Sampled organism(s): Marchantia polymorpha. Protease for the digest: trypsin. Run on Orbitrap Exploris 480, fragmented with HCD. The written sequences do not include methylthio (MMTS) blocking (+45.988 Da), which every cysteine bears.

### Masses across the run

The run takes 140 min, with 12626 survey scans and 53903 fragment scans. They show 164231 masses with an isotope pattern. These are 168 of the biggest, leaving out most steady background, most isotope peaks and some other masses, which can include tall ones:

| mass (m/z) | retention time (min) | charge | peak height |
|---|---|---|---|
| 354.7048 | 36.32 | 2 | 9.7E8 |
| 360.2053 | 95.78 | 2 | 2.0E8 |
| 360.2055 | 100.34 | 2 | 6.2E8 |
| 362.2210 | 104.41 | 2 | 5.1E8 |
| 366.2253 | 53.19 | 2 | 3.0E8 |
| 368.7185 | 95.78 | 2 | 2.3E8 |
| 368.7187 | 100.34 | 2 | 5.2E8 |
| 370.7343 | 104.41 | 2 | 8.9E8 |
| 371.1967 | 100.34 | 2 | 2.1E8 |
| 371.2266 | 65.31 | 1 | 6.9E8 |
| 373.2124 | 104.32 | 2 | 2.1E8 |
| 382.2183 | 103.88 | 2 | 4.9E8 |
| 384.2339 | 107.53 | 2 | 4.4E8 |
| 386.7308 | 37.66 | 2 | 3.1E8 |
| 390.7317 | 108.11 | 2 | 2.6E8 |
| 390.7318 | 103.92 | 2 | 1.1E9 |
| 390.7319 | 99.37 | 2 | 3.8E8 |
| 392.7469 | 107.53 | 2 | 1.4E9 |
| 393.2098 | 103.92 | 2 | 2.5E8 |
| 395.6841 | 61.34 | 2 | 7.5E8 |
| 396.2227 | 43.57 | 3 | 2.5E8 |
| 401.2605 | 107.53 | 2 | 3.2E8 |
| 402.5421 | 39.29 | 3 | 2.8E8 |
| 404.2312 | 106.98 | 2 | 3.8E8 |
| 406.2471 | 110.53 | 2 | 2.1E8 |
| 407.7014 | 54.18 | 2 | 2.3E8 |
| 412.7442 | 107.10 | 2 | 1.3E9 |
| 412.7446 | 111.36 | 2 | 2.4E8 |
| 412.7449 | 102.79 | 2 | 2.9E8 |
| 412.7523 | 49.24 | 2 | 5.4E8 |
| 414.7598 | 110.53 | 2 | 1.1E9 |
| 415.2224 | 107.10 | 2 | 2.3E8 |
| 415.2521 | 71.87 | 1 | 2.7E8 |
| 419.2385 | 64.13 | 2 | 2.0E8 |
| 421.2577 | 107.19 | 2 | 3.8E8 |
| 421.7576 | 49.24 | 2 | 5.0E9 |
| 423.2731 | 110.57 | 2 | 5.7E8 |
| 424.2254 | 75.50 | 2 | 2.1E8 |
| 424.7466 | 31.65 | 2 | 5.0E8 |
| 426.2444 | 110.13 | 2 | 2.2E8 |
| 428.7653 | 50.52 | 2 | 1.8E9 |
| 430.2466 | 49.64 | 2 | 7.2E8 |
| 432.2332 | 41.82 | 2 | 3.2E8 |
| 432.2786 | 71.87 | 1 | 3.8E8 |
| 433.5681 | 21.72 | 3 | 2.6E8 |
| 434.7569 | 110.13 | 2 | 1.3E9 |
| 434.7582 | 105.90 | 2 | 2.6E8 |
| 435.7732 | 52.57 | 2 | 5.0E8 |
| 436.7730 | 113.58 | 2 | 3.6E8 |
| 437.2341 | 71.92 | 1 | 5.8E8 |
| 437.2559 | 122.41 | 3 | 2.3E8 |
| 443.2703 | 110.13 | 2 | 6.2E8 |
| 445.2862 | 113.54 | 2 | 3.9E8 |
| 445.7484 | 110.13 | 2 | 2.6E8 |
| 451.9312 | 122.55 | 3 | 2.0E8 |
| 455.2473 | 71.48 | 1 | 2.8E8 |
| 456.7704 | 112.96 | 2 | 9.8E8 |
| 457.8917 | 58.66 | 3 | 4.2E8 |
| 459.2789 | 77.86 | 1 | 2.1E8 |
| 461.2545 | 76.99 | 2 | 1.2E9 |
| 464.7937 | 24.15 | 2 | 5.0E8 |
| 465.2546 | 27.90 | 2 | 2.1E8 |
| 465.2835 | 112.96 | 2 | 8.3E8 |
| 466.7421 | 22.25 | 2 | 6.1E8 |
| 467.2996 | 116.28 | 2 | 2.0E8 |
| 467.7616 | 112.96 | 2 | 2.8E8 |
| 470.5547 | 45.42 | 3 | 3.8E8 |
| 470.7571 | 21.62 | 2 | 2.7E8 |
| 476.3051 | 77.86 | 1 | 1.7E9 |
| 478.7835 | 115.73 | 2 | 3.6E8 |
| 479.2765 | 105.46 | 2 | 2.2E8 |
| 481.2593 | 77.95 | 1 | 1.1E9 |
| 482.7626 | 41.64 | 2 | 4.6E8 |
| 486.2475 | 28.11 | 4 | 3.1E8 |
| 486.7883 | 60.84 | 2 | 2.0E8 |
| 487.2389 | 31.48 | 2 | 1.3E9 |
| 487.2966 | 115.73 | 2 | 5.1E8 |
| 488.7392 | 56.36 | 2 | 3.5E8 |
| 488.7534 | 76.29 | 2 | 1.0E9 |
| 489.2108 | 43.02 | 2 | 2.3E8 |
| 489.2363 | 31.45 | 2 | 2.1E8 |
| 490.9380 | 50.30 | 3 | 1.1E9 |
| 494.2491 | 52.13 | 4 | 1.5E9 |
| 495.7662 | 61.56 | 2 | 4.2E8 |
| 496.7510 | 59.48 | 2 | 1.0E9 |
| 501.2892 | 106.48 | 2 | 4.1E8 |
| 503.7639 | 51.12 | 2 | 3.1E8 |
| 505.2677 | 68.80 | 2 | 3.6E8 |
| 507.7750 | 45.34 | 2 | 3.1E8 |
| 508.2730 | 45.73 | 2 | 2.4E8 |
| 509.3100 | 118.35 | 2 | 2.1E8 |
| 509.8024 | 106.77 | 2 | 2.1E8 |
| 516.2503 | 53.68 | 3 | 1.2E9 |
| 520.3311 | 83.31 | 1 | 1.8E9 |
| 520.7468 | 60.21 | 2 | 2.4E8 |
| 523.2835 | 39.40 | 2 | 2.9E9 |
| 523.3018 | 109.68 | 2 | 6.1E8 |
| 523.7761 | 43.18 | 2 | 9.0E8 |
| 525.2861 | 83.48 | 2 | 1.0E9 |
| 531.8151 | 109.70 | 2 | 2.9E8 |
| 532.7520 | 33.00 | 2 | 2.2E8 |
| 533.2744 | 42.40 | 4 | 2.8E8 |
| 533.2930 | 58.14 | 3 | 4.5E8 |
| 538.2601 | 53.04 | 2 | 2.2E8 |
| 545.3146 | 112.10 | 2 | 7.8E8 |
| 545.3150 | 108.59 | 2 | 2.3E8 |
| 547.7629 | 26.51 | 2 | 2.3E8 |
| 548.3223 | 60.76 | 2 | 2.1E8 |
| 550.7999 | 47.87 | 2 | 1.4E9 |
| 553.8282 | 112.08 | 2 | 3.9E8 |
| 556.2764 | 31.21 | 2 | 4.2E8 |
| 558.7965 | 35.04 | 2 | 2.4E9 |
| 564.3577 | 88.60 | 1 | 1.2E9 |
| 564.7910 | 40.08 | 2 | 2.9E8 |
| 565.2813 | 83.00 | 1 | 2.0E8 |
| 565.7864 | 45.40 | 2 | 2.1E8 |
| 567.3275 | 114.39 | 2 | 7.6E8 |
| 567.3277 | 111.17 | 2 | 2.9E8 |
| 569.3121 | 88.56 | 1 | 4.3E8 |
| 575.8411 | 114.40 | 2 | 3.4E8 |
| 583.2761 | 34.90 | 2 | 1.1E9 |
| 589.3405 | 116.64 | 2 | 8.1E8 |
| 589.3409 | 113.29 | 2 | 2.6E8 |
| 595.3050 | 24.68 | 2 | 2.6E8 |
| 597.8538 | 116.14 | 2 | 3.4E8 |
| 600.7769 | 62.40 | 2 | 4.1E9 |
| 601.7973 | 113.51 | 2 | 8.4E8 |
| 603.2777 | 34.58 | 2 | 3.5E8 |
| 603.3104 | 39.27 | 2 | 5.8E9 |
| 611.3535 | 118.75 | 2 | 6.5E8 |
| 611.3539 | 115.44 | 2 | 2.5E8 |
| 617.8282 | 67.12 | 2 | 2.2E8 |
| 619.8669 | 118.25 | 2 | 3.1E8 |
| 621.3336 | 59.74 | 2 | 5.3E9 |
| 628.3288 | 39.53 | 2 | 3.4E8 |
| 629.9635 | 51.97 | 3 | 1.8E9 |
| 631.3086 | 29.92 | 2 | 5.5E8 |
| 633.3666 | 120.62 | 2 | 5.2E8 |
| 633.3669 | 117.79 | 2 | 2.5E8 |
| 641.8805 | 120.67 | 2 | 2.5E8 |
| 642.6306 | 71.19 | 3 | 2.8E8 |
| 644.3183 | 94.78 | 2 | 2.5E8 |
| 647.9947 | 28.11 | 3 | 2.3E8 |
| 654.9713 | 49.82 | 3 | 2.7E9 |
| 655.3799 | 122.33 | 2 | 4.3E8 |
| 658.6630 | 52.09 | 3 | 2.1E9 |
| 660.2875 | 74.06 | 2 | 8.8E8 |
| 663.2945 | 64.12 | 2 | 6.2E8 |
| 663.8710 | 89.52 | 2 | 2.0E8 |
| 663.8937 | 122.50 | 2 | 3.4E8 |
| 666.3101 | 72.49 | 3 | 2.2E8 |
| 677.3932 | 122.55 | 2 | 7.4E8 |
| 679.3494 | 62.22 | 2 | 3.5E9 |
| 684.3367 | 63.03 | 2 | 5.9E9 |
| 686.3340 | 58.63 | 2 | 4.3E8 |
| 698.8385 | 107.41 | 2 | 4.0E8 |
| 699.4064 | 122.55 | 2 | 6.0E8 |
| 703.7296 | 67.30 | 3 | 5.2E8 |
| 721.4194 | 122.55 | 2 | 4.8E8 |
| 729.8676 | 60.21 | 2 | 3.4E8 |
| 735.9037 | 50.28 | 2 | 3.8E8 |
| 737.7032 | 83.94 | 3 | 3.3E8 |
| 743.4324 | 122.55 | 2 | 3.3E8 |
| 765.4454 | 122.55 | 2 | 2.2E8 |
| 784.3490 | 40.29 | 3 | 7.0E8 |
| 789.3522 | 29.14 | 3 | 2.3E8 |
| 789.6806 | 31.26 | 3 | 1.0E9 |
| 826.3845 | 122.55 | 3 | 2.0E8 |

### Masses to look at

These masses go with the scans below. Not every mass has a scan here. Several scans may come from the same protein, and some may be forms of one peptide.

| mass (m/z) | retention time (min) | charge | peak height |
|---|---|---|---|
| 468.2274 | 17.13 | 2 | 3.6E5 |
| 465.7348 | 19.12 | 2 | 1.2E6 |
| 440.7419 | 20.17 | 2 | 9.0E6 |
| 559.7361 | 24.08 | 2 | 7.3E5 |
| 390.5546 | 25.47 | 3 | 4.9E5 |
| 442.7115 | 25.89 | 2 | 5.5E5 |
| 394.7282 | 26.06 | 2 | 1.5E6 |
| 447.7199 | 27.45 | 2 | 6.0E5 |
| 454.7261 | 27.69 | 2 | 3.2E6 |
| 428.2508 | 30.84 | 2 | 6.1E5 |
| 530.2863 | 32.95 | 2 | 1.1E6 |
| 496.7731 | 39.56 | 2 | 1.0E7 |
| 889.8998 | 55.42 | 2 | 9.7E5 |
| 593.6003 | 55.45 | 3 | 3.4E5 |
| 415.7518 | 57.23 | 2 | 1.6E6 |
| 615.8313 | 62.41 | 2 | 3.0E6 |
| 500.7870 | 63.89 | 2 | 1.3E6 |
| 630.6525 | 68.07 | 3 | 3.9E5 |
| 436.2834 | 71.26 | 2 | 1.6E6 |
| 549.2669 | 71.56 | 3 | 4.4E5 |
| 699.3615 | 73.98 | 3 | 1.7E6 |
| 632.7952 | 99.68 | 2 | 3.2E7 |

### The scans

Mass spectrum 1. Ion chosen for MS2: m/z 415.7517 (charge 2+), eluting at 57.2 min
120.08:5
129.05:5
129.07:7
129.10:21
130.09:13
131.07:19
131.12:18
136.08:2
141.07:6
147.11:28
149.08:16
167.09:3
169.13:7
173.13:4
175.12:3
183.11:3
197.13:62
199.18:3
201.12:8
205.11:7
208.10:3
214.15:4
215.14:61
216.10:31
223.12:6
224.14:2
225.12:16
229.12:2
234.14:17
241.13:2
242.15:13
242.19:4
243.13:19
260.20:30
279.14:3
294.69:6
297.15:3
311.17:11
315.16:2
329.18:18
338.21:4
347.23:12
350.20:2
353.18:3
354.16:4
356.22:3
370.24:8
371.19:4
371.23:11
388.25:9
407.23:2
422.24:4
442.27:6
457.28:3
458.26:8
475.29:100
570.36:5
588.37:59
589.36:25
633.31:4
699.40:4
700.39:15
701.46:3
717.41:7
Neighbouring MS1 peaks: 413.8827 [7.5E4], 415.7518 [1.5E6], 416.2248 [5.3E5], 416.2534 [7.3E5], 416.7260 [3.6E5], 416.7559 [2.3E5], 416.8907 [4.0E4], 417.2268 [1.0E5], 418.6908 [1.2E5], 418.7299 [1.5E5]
Ion assignments:
- y(1)-H2O, 129.10
- y(1)-NH3, 130.09
- y(1), 147.11
- int. LS-CO, 173.13
- int. LS-H2O, 183.11
- int. LS, 201.12
- int. QL-CO, 214.15
- a(2), 215.14
- int. SQ, 216.10
- b(2)-H2O, 225.12
- int. QL, 242.15
- y(2)-H2O, 242.19
- b(2), 243.13
- y(2), 260.20
- y(5)^2+, 294.69
- int. LSQ-H2O, 311.17
- int. LSQ, 329.18
- b(3)-H2O, 338.21
- b(3), 356.22
- y(3)-H2O, 370.24
- y(3)-NH3, 371.23
- y(3), 388.25
- int. LLSQ, 442.27
- y(4)-H2O, 457.28
- y(4)-NH3, 458.26
- y(4), 475.29
- y(5)-H2O, 570.36
- y(5), 588.37
- y(6), 701.46
Candidates, best first:
  ELLSQLK: 95%

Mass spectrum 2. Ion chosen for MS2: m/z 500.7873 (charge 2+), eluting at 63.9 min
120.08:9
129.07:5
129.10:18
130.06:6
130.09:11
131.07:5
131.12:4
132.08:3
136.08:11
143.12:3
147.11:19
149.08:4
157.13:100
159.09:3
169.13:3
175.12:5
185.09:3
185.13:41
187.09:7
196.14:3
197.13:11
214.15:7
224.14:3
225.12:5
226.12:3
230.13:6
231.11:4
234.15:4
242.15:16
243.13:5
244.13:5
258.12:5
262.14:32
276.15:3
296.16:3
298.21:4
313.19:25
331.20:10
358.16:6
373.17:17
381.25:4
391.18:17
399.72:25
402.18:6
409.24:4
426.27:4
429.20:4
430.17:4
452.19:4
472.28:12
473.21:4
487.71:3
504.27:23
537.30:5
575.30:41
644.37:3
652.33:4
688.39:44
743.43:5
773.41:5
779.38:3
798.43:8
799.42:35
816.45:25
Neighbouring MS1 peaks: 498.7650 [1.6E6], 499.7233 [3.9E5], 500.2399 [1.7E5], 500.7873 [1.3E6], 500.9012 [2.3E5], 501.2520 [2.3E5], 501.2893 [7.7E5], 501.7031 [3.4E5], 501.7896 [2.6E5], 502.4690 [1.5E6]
Ion assignments:
- y(1)-H2O, 129.10
- y(1)-NH3, 130.09
- y(1), 147.11
- a(2), 157.13
- b(2), 185.13
- int. LQ-CO, 214.15
- int. LE-H2O, 225.12
- int. LQ, 242.15
- int. LE, 243.13
- y(2)-H2O, 244.13
- y(2), 262.14
- b(3)-NH3, 296.16
- int. LAL, 298.21
- b(3), 313.19
- int. LED, 358.16
- y(3)-H2O, 373.17
- y(3), 391.18
- y(7)-H2O^2+, 399.72
- b(4)-NH3, 409.24
- b(4), 426.27
- int. ALED, 429.20
- y(4), 504.27
- y(5), 575.30
- y(6), 688.39
- y(7)-H2O, 798.43
- y(7)-NH3, 799.42
- y(7), 816.45
Candidates, best first:
  ALQLALEDK: 99%

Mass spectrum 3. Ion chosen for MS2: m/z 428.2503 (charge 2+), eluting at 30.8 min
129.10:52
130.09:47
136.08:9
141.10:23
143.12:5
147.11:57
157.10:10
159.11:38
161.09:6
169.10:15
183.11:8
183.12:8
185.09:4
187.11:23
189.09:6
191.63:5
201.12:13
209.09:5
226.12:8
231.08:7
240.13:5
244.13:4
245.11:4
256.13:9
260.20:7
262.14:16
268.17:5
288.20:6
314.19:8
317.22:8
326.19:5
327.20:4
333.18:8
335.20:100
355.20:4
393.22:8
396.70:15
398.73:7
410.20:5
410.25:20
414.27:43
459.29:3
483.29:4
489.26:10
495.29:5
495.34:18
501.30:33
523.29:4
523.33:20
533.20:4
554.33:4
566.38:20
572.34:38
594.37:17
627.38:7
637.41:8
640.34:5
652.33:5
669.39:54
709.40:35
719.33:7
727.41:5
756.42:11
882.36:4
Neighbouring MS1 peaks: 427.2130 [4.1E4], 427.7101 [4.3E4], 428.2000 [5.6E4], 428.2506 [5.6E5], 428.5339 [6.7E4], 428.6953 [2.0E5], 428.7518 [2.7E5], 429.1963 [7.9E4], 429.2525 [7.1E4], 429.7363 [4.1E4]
Ion assignments:
- y(1)-H2O, 129.10
- y(1)-NH3, 130.09
- y(1), 147.11
- int. SP-CO, 157.10
- a(2), 159.11
- b(2)-H2O, 169.10
- int. SP, 185.09
- b(2), 187.11
- int. SPA, 256.13
- y(2), 260.20
- int. PGL, 268.17
- y(3), 317.22
- y(7)-H2O^2+, 326.19
- a(4), 327.20
- y(7)^2+, 335.20
- b(4), 355.20
- int. PASPG, 410.20
- y(4), 414.27
- y(5)-H2O, 483.29
- y(5), 501.30
- int. PASPGL, 523.29
- y(6)-H2O, 554.33
- y(6), 572.34
- y(7), 669.39
- y(8), 756.42
Candidates, best first:
  VSPASPGLK: 99%

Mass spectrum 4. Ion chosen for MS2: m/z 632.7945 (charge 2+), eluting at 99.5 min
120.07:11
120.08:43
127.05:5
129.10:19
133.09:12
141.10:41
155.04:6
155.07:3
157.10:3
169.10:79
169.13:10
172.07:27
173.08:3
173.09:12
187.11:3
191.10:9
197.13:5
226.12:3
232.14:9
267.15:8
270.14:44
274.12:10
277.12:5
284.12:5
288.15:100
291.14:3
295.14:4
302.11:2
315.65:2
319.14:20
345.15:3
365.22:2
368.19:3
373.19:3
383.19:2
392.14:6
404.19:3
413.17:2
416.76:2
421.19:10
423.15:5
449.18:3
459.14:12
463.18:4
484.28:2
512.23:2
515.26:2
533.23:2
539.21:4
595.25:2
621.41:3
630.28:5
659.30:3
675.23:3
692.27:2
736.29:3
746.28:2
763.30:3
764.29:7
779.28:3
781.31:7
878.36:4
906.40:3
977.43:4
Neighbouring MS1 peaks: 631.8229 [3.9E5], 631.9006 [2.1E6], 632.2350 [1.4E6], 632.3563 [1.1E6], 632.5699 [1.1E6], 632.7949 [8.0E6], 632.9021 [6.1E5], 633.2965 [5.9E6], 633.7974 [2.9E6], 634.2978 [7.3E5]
Ion assignments:
- y(1), 120.07
- Imm-F, 120.08
- int. AP-CO, 141.10
- b(2)-NH3, 155.04
- int. AP, 169.10
- int. PV-CO, 169.13
- b(2), 172.07
- y(2)-H2O, 173.09
- y(2), 191.10
- int. PV, 197.13
- int. FF-CO, 267.15
- y(3)-H2O, 270.14
- int. FE, 277.12
- int. DAP, 284.12
- y(3), 288.15
- a(3), 291.14
- int. FF, 295.14
- b(3)-NH3, 302.11
- b(3), 319.14
- int. APVP, 365.22
- int. DAPV, 383.19
- int. FED, 392.14
- int. EDAP, 413.17
- b(4)-NH3, 449.18
- int. FEDA, 463.18
- y(5), 484.28
- int. FFED, 539.21
- b(5), 595.25
- b(6)-H2O, 692.27
- b(7)-H2O, 763.30
- b(7)-NH3, 764.29
- b(7), 781.31
- b(8), 878.36
- b(9), 977.43
Candidates, best first:
  GNFFEDAPVPAT: 99%

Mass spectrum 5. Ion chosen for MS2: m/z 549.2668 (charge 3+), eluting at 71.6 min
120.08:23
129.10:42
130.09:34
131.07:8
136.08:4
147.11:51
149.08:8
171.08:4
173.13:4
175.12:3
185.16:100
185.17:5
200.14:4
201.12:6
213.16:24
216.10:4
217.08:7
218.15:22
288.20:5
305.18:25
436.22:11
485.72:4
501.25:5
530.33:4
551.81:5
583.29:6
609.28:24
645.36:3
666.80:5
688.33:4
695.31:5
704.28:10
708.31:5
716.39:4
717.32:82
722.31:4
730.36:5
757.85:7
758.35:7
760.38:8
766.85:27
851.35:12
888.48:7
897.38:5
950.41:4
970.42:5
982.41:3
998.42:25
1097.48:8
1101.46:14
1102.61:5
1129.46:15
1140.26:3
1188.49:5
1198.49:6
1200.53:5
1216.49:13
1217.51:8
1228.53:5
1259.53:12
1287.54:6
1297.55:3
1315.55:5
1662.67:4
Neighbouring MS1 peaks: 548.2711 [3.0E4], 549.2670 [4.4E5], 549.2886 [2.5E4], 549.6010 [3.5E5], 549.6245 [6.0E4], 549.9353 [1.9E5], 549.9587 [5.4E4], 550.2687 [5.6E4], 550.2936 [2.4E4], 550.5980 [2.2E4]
Ion assignments:
- Imm-F, 120.08
- y(1)-H2O, 129.10
- y(1)-NH3, 130.09
- y(1), 147.11
- a(2), 185.16
- y(2)-H2O, 200.14
- y(2)-NH3, 201.12
- b(2), 213.16
- int. TD, 217.08
- y(2), 218.15
- y(3), 305.18
- y(4), 436.22
- y(8)^2+, 501.25
- y(5), 583.29
- y(10)^2+, 609.28
- y(11)^2+, 666.80
- y(12)-H2O^2+, 708.31
- y(12)^2+, 717.32
- y(6), 730.36
- y(13)-H2O^2+, 757.85
- y(13)-H2O^2+ isotope, 758.35
- y(13)^2+, 766.85
- y(10)-NH3, 1200.53
- y(11)-NH3, 1315.55
Candidates, best first:
  IVTDTDRDFFMSAK: 99%

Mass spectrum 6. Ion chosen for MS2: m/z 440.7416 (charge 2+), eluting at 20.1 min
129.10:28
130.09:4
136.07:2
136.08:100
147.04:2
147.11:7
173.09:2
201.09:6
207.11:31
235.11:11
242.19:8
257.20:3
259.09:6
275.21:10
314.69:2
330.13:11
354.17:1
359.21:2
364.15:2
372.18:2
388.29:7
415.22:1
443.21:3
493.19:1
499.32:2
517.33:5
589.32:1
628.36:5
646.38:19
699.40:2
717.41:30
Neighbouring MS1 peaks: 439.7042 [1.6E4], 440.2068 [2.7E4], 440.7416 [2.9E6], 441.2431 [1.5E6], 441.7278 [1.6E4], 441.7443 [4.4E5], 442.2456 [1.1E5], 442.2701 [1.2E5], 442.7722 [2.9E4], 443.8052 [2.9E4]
Ion assignments:
- y(1)-H2O, 129.10
- y(1)-NH3, 130.09
- Imm-Y, 136.08
- y(1), 147.11
- int. AE-CO, 173.09
- int. AE, 201.09
- a(2), 207.11
- b(2), 235.11
- int. LK, 242.19
- y(2)-H2O, 257.20
- int. EE, 259.09
- y(2), 275.21
- y(5)-H2O^2+, 314.69
- int. AEE, 330.13
- int. EEL-H2O, 354.17
- y(6)^2+, 359.21
- b(3), 364.15
- int. EEL, 372.18
- y(3), 388.29
- int. AEEL, 443.21
- b(4), 493.19
- y(4)-H2O, 499.32
- y(4), 517.33
- y(5)-H2O, 628.36
- y(5), 646.38
- y(6)-H2O, 699.40
- y(6), 717.41
Candidates, best first:
  YAEELKK: 99%

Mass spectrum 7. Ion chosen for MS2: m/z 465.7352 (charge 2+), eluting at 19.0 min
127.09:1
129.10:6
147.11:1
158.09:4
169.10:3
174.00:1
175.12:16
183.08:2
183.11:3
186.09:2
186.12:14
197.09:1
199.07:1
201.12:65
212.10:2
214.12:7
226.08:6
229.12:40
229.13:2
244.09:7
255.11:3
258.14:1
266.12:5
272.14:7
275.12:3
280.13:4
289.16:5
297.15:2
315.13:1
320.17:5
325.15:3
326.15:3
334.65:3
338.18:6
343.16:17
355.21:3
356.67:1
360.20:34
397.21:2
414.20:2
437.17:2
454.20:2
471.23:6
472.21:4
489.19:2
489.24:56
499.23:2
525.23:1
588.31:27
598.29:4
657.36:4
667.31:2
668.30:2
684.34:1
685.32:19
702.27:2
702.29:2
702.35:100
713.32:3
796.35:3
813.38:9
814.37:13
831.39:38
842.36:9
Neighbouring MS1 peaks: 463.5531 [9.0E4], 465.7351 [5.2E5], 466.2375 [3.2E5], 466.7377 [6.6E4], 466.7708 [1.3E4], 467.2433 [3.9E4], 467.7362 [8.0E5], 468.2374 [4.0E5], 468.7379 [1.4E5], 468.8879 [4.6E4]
Ion assignments:
- y(1)-NH3, 158.09
- y(1), 175.12
- int. AN, 186.09
- int. NV-CO, 186.12
- a(2), 201.12
- int. NV, 214.12
- int. EN-H2O, 226.08
- b(2), 229.12
- int. EN, 244.09
- y(2)-NH3, 272.14
- y(2), 289.16
- int. EAN, 315.13
- b(3)-H2O, 325.15
- b(3), 343.16
- y(3), 360.20
- int. NVEA, 414.20
- y(4)-H2O, 471.23
- y(4)-NH3, 472.21
- y(4), 489.24
- y(5), 588.31
- y(6)-H2O, 684.34
- y(6)-NH3, 685.32
- y(6), 702.35
- y(7)-H2O, 813.38
- y(7)-NH3, 814.37
- y(7), 831.39
Candidates, best first:
  VENVEANR: 99%

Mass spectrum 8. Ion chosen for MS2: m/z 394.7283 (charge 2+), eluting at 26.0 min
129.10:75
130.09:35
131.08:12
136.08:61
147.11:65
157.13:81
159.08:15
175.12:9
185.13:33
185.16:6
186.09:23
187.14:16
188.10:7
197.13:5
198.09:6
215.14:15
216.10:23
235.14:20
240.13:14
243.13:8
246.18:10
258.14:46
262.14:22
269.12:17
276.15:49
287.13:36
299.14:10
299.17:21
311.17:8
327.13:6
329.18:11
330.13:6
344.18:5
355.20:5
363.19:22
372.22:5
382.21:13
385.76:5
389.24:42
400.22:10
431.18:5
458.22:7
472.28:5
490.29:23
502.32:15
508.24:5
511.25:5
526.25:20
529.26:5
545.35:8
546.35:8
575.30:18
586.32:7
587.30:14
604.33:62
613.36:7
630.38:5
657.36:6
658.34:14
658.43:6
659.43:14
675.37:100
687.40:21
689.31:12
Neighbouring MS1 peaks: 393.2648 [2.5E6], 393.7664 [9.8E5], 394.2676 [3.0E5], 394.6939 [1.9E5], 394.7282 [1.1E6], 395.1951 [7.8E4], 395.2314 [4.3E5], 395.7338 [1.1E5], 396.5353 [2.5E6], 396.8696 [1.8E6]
Ion assignments:
- y(1)-H2O, 129.10
- y(1)-NH3, 130.09
- y(1), 147.11
- a(2), 157.13
- b(2), 185.13
- int. AN, 186.09
- int. TL-CO, 187.14
- int. NT-CO, 188.10
- int. TL-H2O, 197.13
- int. NT-H2O, 198.09
- int. TL, 215.14
- int. NT, 216.10
- int. LE, 243.13
- y(2)-H2O, 258.14
- int. ANT-H2O, 269.12
- y(2), 276.15
- int. ANT, 287.13
- b(3), 299.17
- y(6)-H2O^2+, 329.18
- int. TLE, 344.18
- a(4), 372.22
- b(4)-H2O, 382.21
- y(3), 389.24
- b(4), 400.22
- int. NTLE, 458.22
- y(4)-H2O, 472.28
- y(4), 490.29
- y(5)-H2O, 586.32
- y(5)-NH3, 587.30
- y(5), 604.33
- y(6)-H2O, 657.36
- y(6)-NH3, 658.34
- y(6), 675.37
Candidates, best first:
  LANTLEK: 99%

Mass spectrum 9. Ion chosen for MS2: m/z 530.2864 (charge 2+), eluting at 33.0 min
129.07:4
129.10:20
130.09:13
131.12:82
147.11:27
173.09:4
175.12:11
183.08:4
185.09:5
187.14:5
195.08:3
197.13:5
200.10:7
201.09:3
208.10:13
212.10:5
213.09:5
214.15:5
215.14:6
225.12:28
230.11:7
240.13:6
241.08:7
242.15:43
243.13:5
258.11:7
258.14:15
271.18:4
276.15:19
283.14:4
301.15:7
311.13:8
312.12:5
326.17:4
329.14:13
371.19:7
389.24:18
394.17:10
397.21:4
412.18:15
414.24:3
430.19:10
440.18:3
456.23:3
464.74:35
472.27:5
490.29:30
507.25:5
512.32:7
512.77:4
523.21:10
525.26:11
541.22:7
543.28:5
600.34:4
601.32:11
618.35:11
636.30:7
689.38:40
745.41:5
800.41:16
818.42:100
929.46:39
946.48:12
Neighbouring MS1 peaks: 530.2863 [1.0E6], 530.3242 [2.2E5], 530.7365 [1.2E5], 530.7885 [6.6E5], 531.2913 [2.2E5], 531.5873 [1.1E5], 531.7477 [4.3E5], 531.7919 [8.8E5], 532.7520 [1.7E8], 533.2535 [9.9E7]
Ion assignments:
- y(1)-H2O, 129.10
- y(1)-NH3, 130.09
- y(1), 147.11
- int. EA-CO, 173.09
- int. EA-H2O, 183.08
- int. TL-CO, 187.14
- int. TL-H2O, 197.13
- int. AQ, 200.10
- int. EA, 201.09
- int. QT-H2O, 212.10
- a(2), 214.15
- int. TL, 215.14
- b(2)-NH3, 225.12
- int. QT, 230.11
- b(2), 242.15
- int. LE, 243.13
- int. QE, 258.11
- y(2)-H2O, 258.14
- y(2), 276.15
- int. AQT-H2O, 283.14
- int. AQT, 301.15
- int. QEA-H2O, 311.13
- int. QEA, 329.14
- b(3), 371.19
- y(3), 389.24
- int. AQTL, 414.24
- int. EAQT, 430.19
- y(8)-H2O^2+, 464.74
- y(4)-H2O, 472.27
- y(4), 490.29
- y(5)-H2O, 600.34
- y(5)-NH3, 601.32
- y(5), 618.35
- y(6), 689.38
- y(7)-H2O, 800.41
- y(7), 818.42
- y(8)-NH3, 929.46
- y(8), 946.48
Candidates, best first:
  LQEAQTLEK: 99%

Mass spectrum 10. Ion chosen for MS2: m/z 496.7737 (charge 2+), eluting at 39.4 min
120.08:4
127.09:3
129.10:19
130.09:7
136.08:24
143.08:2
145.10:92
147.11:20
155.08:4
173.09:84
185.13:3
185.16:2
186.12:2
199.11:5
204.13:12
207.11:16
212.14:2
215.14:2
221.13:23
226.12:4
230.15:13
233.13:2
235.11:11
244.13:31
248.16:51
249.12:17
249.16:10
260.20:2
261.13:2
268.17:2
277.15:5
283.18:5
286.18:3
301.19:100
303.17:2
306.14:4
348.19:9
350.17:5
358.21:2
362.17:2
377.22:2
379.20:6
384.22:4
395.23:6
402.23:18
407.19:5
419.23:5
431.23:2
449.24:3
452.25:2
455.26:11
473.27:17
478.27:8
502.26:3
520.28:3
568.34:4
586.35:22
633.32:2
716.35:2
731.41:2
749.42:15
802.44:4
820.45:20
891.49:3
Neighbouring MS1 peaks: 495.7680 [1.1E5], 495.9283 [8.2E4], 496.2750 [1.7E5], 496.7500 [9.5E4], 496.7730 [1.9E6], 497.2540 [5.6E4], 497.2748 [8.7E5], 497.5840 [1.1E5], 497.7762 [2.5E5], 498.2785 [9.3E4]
Ion assignments:
- y(1)-H2O, 129.10
- y(1)-NH3, 130.09
- Imm-Y, 136.08
- int. AA, 143.08
- a(2), 145.10
- y(1), 147.11
- b(2)-H2O, 155.08
- b(2), 173.09
- int. IA, 185.13
- y(2)-H2O, 186.12
- int. TP, 199.11
- y(2), 204.13
- int. AY-CO, 207.11
- b(3)-H2O, 226.12
- int. AY, 235.11
- b(3), 244.13
- int. YI-CO, 249.16
- int. IAT-H2O, 268.17
- int. YI, 277.15
- y(3)-H2O, 283.18
- int. IAT, 286.18
- y(3), 301.19
- int. AAY, 306.14
- int. AYI, 348.19
- a(4), 379.20
- y(4)-H2O, 384.22
- y(4), 402.23
- b(4), 407.19
- int. AAYI, 419.23
- int. YIAT, 449.24
- y(5)-H2O, 455.26
- y(5), 473.27
- b(5)-H2O, 502.26
- b(5), 520.28
- y(6)-H2O, 568.34
- y(6), 586.35
- y(7)-H2O, 731.41
- y(7), 749.42
- y(8)-H2O, 802.44
- y(8), 820.45
- y(9), 891.49
Candidates, best first:
  TAAYIATPGK: 99%

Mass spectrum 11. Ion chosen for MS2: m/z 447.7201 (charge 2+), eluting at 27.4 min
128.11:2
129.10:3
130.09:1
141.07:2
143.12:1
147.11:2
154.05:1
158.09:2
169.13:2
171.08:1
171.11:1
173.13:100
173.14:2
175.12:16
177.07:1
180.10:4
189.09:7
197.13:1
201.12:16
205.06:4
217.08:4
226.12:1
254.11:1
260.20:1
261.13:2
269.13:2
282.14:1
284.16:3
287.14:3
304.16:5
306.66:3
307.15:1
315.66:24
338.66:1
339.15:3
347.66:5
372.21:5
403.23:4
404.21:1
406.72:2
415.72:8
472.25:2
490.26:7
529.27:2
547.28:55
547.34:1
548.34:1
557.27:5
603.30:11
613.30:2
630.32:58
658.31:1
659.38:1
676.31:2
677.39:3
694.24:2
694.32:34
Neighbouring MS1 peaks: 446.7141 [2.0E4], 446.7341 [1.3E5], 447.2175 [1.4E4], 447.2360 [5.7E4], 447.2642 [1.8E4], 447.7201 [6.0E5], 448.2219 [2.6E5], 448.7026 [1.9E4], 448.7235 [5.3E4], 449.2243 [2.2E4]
Ion assignments:
- y(1)-NH3, 158.09
- a(2), 173.13
- y(1), 175.12
- int. M[Oxidation]G-CO, 177.07
- b(2), 201.12
- int. M[Oxidation]G, 205.06
- int. LM[Oxidation], 261.13
- b(3)-CH4SO, 284.16
- y(2)-NH3, 287.14
- y(2), 304.16
- y(6)-CH4SO^2+, 315.66
- y(6)-H2O^2+, 338.66
- y(6)-NH3^2+, 339.15
- y(6)^2+, 347.66
- y(7)-CH4SO^2+, 372.21
- y(3), 403.23
- y(7)^2+, 404.21
- parent-CH4SO^2+, 415.72
- y(4)-H2O, 472.25
- y(4), 490.26
- y(5)-H2O, 529.27
- y(5), 547.28
- y(6)-CH4SO, 630.32
- y(6)-H2O, 676.31
- y(6), 694.32
Candidates, best first:
  SLM[Oxidation]GSVER: 99%

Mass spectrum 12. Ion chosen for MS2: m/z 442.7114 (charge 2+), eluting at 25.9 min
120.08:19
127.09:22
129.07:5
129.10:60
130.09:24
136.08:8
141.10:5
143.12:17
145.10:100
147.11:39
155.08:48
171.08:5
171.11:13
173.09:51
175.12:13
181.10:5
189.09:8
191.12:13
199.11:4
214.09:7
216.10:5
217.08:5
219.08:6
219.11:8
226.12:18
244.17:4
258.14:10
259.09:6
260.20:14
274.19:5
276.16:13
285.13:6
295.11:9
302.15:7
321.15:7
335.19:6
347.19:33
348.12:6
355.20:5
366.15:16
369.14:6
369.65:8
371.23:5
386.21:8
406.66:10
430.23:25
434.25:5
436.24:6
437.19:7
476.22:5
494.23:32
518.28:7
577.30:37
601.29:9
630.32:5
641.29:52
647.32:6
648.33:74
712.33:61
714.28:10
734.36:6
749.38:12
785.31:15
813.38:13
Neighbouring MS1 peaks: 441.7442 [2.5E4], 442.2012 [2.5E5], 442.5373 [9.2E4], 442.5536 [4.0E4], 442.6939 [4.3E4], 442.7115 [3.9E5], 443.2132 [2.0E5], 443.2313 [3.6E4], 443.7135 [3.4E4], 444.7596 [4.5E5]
Ion assignments:
- Imm-F, 120.08
- y(1)-H2O, 129.10
- y(1)-NH3, 130.09
- a(2), 145.10
- y(1), 147.11
- b(2)-H2O, 155.08
- b(2), 173.09
- int. AF-CO, 191.12
- int. M[Oxidation]A, 219.08
- int. AF, 219.11
- b(3)-H2O, 226.12
- y(2)-H2O, 258.14
- y(2), 276.16
- int. FM[Oxidation], 295.11
- y(5)^2+, 321.15
- y(3), 347.19
- int. M[Oxidation]AE, 348.12
- int. AFM[Oxidation], 366.15
- y(4)-CH4SO, 430.23
- int. AFM[Oxidation]A, 437.19
- y(4)-H2O, 476.22
- y(4), 494.23
- y(5)-CH4SO, 577.30
- y(5), 641.29
- y(6)-CH4SO, 648.33
- y(6), 712.33
- y(7)-CH4SO, 749.38
- y(7), 813.38
Candidates, best first:
  ATAFM[Oxidation]AEK: 99%

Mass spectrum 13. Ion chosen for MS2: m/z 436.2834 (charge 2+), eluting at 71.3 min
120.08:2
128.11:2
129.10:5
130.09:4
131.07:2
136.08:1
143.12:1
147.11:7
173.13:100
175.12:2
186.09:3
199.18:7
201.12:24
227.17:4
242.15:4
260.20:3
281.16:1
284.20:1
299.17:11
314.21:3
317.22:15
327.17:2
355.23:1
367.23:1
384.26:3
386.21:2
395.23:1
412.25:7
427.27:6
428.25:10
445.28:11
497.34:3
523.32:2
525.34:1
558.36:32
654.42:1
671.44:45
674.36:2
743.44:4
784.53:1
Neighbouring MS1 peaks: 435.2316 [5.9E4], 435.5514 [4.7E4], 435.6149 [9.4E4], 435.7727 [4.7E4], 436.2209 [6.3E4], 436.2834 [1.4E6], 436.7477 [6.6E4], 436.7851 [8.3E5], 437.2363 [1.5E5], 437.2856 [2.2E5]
Ion assignments:
- y(1)-H2O, 129.10
- y(1)-NH3, 130.09
- y(1), 147.11
- a(2), 173.13
- int. QG, 186.09
- int. LI-CO, 199.18
- b(2), 201.12
- int. LI, 227.17
- int. LQ, 242.15
- y(2), 260.20
- int. LQG, 299.17
- b(3), 314.21
- y(3), 317.22
- int. ILQ, 355.23
- int. ILQG, 412.25
- y(4)-H2O, 427.27
- y(4)-NH3, 428.25
- y(4), 445.28
- y(5), 558.36
- y(6)-NH3, 654.42
- y(6), 671.44
- y(7), 784.53
Candidates, best first:
  SLILQGLK: 99%

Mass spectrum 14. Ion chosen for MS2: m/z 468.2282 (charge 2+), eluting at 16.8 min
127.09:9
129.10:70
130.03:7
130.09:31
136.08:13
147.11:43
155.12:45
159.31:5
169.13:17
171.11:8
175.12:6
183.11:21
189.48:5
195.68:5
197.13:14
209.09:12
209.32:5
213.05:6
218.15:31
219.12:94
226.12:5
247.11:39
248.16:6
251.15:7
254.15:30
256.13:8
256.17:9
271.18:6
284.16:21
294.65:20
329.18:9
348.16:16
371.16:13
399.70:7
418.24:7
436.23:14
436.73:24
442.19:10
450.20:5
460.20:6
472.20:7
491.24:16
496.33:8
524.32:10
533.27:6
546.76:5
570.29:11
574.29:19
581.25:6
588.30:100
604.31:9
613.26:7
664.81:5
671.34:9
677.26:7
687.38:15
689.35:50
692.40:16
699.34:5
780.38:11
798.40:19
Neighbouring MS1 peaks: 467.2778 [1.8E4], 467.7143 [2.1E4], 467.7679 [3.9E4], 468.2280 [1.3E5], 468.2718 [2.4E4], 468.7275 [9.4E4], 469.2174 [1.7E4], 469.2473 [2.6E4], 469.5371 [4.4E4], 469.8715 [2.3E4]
Ion assignments:
- y(1)-H2O, 129.10
- y(1)-NH3, 130.09
- y(1), 147.11
- b(2)-CH4SO, 183.11
- y(2), 218.15
- a(2), 219.12
- b(2), 247.11
- int. TPG, 256.13
- b(3)-CH4SO, 284.16
- y(6)^2+, 294.65
- y(3)-H2O, 329.18
- b(3), 348.16
- int. PGSE, 371.16
- parent-CH4SO^2+, 436.23
- int. PGSEA, 442.19
- y(5), 491.24
- y(6)-H2O, 570.29
- y(6), 588.30
- y(7)-H2O, 671.34
- y(7), 689.35
Candidates, best first:
  M[Oxidation]VTPGSEAK: 99%

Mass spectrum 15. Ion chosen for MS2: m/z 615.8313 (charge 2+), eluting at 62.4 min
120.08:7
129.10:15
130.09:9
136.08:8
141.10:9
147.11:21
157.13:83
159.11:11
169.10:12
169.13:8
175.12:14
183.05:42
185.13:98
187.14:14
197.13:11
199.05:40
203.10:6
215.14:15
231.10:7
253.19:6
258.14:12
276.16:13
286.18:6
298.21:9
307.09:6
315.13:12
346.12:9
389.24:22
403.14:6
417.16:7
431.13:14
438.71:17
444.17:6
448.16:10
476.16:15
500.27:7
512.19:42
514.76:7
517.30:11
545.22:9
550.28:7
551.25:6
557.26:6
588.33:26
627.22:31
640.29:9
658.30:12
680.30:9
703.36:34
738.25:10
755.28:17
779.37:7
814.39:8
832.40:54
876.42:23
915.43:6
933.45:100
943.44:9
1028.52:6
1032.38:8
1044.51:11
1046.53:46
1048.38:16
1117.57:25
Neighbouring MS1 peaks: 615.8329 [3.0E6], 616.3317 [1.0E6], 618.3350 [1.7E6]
Ion assignments:
- y(1)-H2O, 129.10
- y(1)-NH3, 130.09
- y(1), 147.11
- a(2), 157.13
- b(2), 185.13
- int. LT-CO, 187.14
- int. LT-H2O, 197.13
- int. TE-CO, 203.10
- int. LT, 215.14
- int. TE, 231.10
- y(2)-H2O, 258.14
- y(2), 276.16
- int. ALT, 286.18
- b(3), 298.21
- int. DAQ, 315.13
- int. TED, 346.12
- y(3), 389.24
- int. TEDA, 417.16
- int. EDAQ, 444.17
- y(4)-NH3, 500.27
- y(9)-H2O^2+, 514.76
- y(4), 517.30
- y(10)-H2O^2+, 550.28
- y(5), 588.33
- y(6), 703.36
- y(7)-H2O, 814.39
- y(7), 832.40
- y(8)-H2O, 915.43
- y(8), 933.45
- y(9)-H2O, 1028.52
- y(9), 1046.53
- y(10), 1117.57
Candidates, best first:
  LALTEDAQLEK: 99%
Looks chimeric with: SVPAPVEGFGDR (2+, m/z 615.81): y(1) 175.12, y(5) 551.25, y(6) 680.30, y(7) 779.37, y(8) 876.42, y(10) 1044.51

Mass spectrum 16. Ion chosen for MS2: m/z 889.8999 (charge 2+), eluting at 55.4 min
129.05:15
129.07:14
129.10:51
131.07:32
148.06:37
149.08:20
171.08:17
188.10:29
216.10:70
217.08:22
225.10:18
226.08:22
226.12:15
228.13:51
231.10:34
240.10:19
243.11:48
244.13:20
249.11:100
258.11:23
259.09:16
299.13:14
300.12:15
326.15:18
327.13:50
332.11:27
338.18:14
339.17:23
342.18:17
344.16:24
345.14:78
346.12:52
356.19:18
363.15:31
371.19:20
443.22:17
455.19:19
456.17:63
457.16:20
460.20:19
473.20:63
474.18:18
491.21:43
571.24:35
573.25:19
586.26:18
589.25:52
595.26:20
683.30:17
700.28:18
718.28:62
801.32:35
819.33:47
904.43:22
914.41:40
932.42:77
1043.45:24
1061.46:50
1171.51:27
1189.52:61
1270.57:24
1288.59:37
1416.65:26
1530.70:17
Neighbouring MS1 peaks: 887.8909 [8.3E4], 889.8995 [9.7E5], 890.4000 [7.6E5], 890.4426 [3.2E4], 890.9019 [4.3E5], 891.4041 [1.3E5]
Ion assignments:
- y(1), 148.06
- int. NT-CO, 188.10
- int. NT, 216.10
- b(2), 217.08
- int. QV, 228.13
- y(2)-H2O, 231.10
- int. EQ-H2O, 240.10
- int. QN, 243.11
- int. DK, 244.13
- y(2), 249.11
- int. EQ, 258.11
- int. EE, 259.09
- int. QNT-H2O, 326.15
- b(3), 332.11
- int. VQN, 342.18
- int. QNT, 344.16
- y(3)-H2O, 345.14
- y(3)-NH3, 346.12
- int. QVQ, 356.19
- y(3), 363.15
- int. LEQ, 371.19
- int. VQNT, 443.22
- b(4), 460.20
- y(4)-H2O, 473.20
- y(4)-NH3, 474.18
- y(4), 491.21
- b(5)-H2O, 571.24
- y(5)-NH3, 573.25
- b(10)-H2O^2+, 586.26
- b(5), 589.25
- b(10)^2+, 595.26
- b(6)-H2O, 700.28
- b(6), 718.28
- b(7)-H2O, 801.32
- b(7), 819.33
- a(8), 904.43
- b(8)-H2O, 914.41
- b(8), 932.42
- b(9)-H2O, 1043.45
- b(9), 1061.46
- b(10)-H2O, 1171.51
- b(10), 1189.52
- b(11)-H2O, 1270.57
- b(11), 1288.59
- b(12), 1416.65
- b(13), 1530.70
Candidates, best first:
  TDDKEETLEQVQNTE: 99%

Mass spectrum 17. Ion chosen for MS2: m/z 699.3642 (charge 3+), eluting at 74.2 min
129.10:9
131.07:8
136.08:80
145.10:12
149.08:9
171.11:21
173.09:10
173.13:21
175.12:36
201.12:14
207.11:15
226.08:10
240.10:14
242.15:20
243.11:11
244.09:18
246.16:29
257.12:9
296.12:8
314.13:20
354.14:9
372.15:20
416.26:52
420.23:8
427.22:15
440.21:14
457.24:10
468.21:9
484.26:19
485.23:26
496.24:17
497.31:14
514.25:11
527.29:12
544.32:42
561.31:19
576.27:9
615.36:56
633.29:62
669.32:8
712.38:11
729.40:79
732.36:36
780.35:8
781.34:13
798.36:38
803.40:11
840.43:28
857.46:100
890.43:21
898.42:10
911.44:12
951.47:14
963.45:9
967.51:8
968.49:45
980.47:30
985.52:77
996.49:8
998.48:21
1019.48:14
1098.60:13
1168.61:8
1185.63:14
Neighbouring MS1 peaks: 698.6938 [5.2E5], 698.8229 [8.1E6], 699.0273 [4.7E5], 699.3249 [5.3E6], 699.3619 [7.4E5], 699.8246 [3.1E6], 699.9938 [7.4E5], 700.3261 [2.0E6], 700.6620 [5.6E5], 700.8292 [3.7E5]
Ion assignments:
- b(2), 171.11
- int. LS-CO, 173.13
- y(1), 175.12
- int. LS, 201.12
- int. NE-H2O, 226.08
- b(3), 242.15
- int. QN, 243.11
- int. NE, 244.09
- y(2), 246.16
- int. QQ, 257.12
- int. EPS-H2O, 296.12
- int. EPS, 314.13
- int. GANE, 372.15
- y(4), 416.26
- int. PSEL, 427.22
- a(5), 457.24
- b(5)-NH3, 468.21
- b(5), 485.23
- int. PSELS, 514.25
- y(5)-NH3, 527.29
- y(5), 544.32
- y(6), 615.36
- b(7), 669.32
- y(7)-NH3, 712.38
- y(7), 729.40
- b(8)-H2O, 780.35
- b(8)-NH3, 781.34
- b(8), 798.36
- y(8)-NH3, 840.43
- y(8), 857.46
- b(9), 911.44
- y(9)-NH3, 968.49
- b(10)-H2O, 980.47
- y(9), 985.52
- b(10), 998.48
- y(10), 1098.60
- y(11)-NH3, 1168.61
- y(11), 1185.63
Candidates, best first:
  IGANEPSELSIQQNAQGLAR: 99%

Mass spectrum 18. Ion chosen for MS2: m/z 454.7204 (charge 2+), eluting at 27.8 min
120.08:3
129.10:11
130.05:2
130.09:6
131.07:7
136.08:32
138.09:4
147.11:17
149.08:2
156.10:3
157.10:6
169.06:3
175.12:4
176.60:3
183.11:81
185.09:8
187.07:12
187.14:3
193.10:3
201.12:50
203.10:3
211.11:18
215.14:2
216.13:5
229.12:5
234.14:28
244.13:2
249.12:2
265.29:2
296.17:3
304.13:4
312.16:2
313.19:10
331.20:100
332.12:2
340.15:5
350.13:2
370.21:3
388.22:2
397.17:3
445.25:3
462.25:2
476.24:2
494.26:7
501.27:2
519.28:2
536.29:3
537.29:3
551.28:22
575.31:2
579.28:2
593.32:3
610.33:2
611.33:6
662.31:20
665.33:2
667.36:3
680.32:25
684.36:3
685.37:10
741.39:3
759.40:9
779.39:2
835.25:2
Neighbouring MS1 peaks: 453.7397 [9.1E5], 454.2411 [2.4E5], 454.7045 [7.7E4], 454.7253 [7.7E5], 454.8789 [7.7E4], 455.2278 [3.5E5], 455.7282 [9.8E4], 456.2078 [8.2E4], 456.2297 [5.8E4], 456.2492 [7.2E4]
Ion assignments:
- y(1)-H2O, 129.10
- y(1)-NH3, 130.09
- Imm-Y, 136.08
- y(1), 147.11
- int. PS-CO, 157.10
- int. EG-H2O, 169.06
- int. PS, 185.09
- int. EG, 187.07
- a(2), 201.12
- b(2)-H2O, 211.11
- y(2)-H2O, 216.13
- b(2), 229.12
- y(2), 234.14
- y(3)-H2O, 313.19
- y(3), 331.20
- int. EGY-H2O, 332.12
- b(3)-H2O, 340.15
- int. EGY, 350.13
- b(4)-H2O, 397.17
- y(4)-H2O, 476.24
- y(4), 494.26
- y(5), 551.28
- y(6)-H2O, 662.31
- y(6), 680.32
- y(7), 779.39
Candidates, best first:
  EVEGYPSK: 99%

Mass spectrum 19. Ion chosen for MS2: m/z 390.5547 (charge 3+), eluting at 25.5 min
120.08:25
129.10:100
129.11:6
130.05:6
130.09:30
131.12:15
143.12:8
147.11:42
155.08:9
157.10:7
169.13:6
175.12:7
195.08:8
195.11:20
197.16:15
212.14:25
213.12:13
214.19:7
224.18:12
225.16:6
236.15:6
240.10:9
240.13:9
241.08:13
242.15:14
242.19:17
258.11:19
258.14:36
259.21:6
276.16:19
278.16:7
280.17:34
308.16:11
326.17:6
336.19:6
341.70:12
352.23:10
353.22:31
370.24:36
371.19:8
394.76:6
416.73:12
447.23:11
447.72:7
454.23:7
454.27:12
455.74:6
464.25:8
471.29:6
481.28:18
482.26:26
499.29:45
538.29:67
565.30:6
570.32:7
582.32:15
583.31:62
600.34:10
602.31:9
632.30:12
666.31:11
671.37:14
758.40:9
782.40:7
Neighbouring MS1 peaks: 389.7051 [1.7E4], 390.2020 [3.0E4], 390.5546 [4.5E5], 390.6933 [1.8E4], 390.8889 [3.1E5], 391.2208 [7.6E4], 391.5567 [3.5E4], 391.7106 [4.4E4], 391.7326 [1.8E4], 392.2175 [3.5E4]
Ion assignments:
- y(1)-H2O, 129.10
- y(1)-NH3, 130.09
- y(1), 147.11
- a(2), 214.19
- b(2)-H2O, 224.18
- b(2)-NH3, 225.16
- int. QE-H2O, 240.10
- int. LQ, 242.15
- b(2), 242.19
- int. QE, 258.11
- y(2)-H2O, 258.14
- y(2), 276.16
- int. T[Dehydrated]LE-H2O, 308.16
- int. T[Dehydrated]LE, 326.17
- y(6)^2+, 336.19
- b(3)-H2O, 352.23
- b(3)-NH3, 353.22
- b(3), 370.24
- int. LQE, 371.19
- int. QT[Dehydrated]LE, 454.23
- y(4)-H2O, 454.27
- y(8)-H2O^2+, 455.74
- a(4), 471.29
- b(4)-H2O, 481.28
- b(4)-NH3, 482.26
- b(4), 499.29
- b(5), 570.32
- y(5)-H2O, 582.32
- y(5)-NH3, 583.31
- y(5), 600.34
- y(6), 671.37
- y(7)-H2O, 782.40
Candidates, best first:
  KLQEAQT[Dehydrated]LEK: 70%
  KLQEAQTLE[Dehydrated]K: 15%

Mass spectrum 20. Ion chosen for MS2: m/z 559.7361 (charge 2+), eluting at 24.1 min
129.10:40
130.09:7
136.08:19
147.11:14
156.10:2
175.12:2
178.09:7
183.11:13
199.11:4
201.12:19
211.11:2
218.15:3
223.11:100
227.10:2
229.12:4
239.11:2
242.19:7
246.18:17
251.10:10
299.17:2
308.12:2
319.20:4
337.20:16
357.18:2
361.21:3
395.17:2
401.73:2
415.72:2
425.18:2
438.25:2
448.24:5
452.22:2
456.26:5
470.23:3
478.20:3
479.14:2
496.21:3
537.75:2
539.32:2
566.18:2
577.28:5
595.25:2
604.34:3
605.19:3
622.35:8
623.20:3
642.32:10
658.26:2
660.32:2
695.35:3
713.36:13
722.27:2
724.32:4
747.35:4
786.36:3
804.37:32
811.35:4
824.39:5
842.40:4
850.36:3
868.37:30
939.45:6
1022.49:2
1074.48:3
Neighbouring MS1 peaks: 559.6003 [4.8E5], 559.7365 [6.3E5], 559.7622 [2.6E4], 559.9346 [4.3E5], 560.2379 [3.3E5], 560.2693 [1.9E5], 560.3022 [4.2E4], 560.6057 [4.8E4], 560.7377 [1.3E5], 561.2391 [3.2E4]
Ion assignments:
- y(1)-H2O, 129.10
- y(1)-NH3, 130.09
- Imm-Y, 136.08
- y(1), 147.11
- a(2), 223.11
- y(2), 246.18
- b(2), 251.10
- b(3), 308.12
- y(3), 361.21
- y(4), 448.24
- int. M[Oxidation]ESD, 479.14
- y(5), 577.28
- y(6)-CH4SO, 660.32
- y(6), 724.32
- y(7)-CH4SO, 747.35
- y(8)-CH4SO, 804.37
- y(7), 811.35
- y(8)-H2O, 850.36
- y(8), 868.37
Candidates, best first:
  SYGSM[Oxidation]ESDVK: 99%

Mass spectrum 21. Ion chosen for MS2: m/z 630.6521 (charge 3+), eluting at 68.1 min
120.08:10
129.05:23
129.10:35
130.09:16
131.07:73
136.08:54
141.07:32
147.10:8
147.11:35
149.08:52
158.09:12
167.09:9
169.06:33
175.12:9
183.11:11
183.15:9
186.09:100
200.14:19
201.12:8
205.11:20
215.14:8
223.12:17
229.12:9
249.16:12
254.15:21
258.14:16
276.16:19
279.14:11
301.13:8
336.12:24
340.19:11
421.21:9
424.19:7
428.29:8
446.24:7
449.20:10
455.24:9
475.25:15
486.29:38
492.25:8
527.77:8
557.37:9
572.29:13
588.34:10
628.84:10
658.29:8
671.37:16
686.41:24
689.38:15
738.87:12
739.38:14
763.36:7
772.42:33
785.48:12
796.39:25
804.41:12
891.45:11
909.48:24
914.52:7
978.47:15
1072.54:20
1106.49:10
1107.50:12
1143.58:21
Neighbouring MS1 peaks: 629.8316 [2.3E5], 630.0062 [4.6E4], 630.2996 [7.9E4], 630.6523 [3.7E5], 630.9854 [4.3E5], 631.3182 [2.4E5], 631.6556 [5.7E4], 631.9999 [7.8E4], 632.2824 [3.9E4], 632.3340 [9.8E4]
Ion assignments:
- y(1)-H2O, 129.10
- y(1)-NH3, 130.09
- Imm-Y, 136.08
- y(1), 147.11
- a(2), 158.09
- b(2)-NH3, 169.06
- b(2), 186.09
- int. LN[Deamidated]-CO, 201.12
- int. LN[Deamidated], 229.12
- y(2)-H2O, 258.14
- y(2), 276.16
- int. YH, 301.13
- int. N[Deamidated]GY, 336.12
- int. PLE, 340.19
- int. HTGQ, 424.19
- y(8)-H2O^2+, 446.24
- int. LN[Deamidated]GY, 449.20
- y(8)^2+, 455.24
- y(4), 486.29
- y(9)-H2O^2+, 527.77
- y(10)^2+, 572.29
- y(11)^2+, 628.84
- y(6), 671.37
- y(13)^2+, 738.87
- y(13)^2+ isotope, 739.38
- y(7), 772.42
- y(14)^2+, 796.39
- y(8), 909.48
- y(9), 1072.54
- y(10), 1143.58
Candidates, best first:
  ANLN[Deamidated]GYLAYHTGQPLEK: 98%

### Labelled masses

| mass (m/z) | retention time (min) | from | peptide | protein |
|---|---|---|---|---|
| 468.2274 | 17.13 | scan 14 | M[Oxidation]VTPGSEAK | Fructose-bisphosphate aldolase (A0A2R6X7T8) |
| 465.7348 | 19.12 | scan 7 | VENVEANR | Fructose-bisphosphate aldolase (A0A2R6X7T8) |
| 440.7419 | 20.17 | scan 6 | YAEELKK | Fructose-bisphosphate aldolase (A0A2R6X7T8) |
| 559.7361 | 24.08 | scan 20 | SYGSM[Oxidation]ESDVK | PPIase cyclophilin-type domain-containing protein (A0A176WNB5) |
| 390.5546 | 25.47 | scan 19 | KLQEAQT[Dehydrated]LEK (site uncertain) | Uncharacterized protein (A0A176W5B2) |
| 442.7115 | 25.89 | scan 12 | ATAFM[Oxidation]AEK | Uncharacterized protein (A0A176W5B2) |
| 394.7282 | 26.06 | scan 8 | LANTLEK | PPIase cyclophilin-type domain-containing protein (A0A176WNB5) |
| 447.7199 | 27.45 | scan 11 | SLM[Oxidation]GSVER | Uncharacterized protein (A0A176W5B2) |
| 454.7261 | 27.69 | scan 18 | EVEGYPSK | DUF220 domain-containing protein (A0A176VQW5) |
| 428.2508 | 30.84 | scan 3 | VSPASPGLK | Uncharacterized protein (A0A176W5B2) |
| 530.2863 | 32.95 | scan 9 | LQEAQTLEK | Uncharacterized protein (A0A176W5B2) |
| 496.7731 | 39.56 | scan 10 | TAAYIATPGK | Fructose-bisphosphate aldolase (A0A2R6X7T8) |
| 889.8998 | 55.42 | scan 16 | TDDKEETLEQVQNTE | DUF220 domain-containing protein (A0A176VQW5) |
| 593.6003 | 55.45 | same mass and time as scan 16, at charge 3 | TDDKEETLEQVQNTE | DUF220 domain-containing protein (A0A176VQW5) |
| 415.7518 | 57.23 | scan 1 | ELLSQLK | PPIase cyclophilin-type domain-containing protein (A0A176WNB5) |
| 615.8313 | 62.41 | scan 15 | LALTEDAQLEK | Uncharacterized protein (A0A176W5B2) |
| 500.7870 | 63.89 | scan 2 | ALQLALEDK | PPIase cyclophilin-type domain-containing protein (A0A176WNB5) |
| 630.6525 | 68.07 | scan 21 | ANLN[Deamidated]GYLAYHTGQPLEK | ATP-dependent Clp protease proteolytic subunit (A0A176VUW5) |
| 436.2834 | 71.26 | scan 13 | SLILQGLK | Uncharacterized protein (A0A176W5B2) |
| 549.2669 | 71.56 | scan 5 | IVTDTDRDFFMSAK | ATP-dependent Clp protease proteolytic subunit (A0A176VUW5) |
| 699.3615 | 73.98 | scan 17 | IGANEPSELSIQQNAQGLAR | Fructose-bisphosphate aldolase (A0A2R6X7T8) |
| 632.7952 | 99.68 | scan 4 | GNFFEDAPVPAT | Ribulose bisphosphate carboxylase/oxygenase activase, chloroplastic (A0AAF6AX84) |

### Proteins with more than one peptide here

- Scans 1, 2, 8 and 20: 4 peptides of PPIase cyclophilin-type domain-containing protein (AXG93_2884s1190, A0A176WNB5). These scans cover residues 177-186, 188-196, 243-249 and 443-449 of its 473 residues.
- Scans 3, 9, 11, 12, 13, 15 and 19: 7 peptides of Uncharacterized protein (AXG93_1881s1240, A0A176W5B2). These scans cover residues 20-30, 299-307, 1564-1571, 1830-1847 and 1853-1860 of its 1871 residues.
- Scans 5 and 21: 2 peptides of ATP-dependent Clp protease proteolytic subunit (AXG93_1603s1010, A0A176VUW5). These scans cover residues 241-271 of its 299 residues.
- Scans 6, 7, 10, 14 and 17: 5 peptides of Fructose-bisphosphate aldolase (MARPO_0031s0128, A0A2R6X7T8). These scans cover residues 8-24, 45-52, 149-168 and 228-236 of its 357 residues.
- Scans 16 and 18: 2 peptides of DUF220 domain-containing protein (AXG93_2035s1670, A0A176VQW5). These scans cover residues 237-259 of its 259 residues.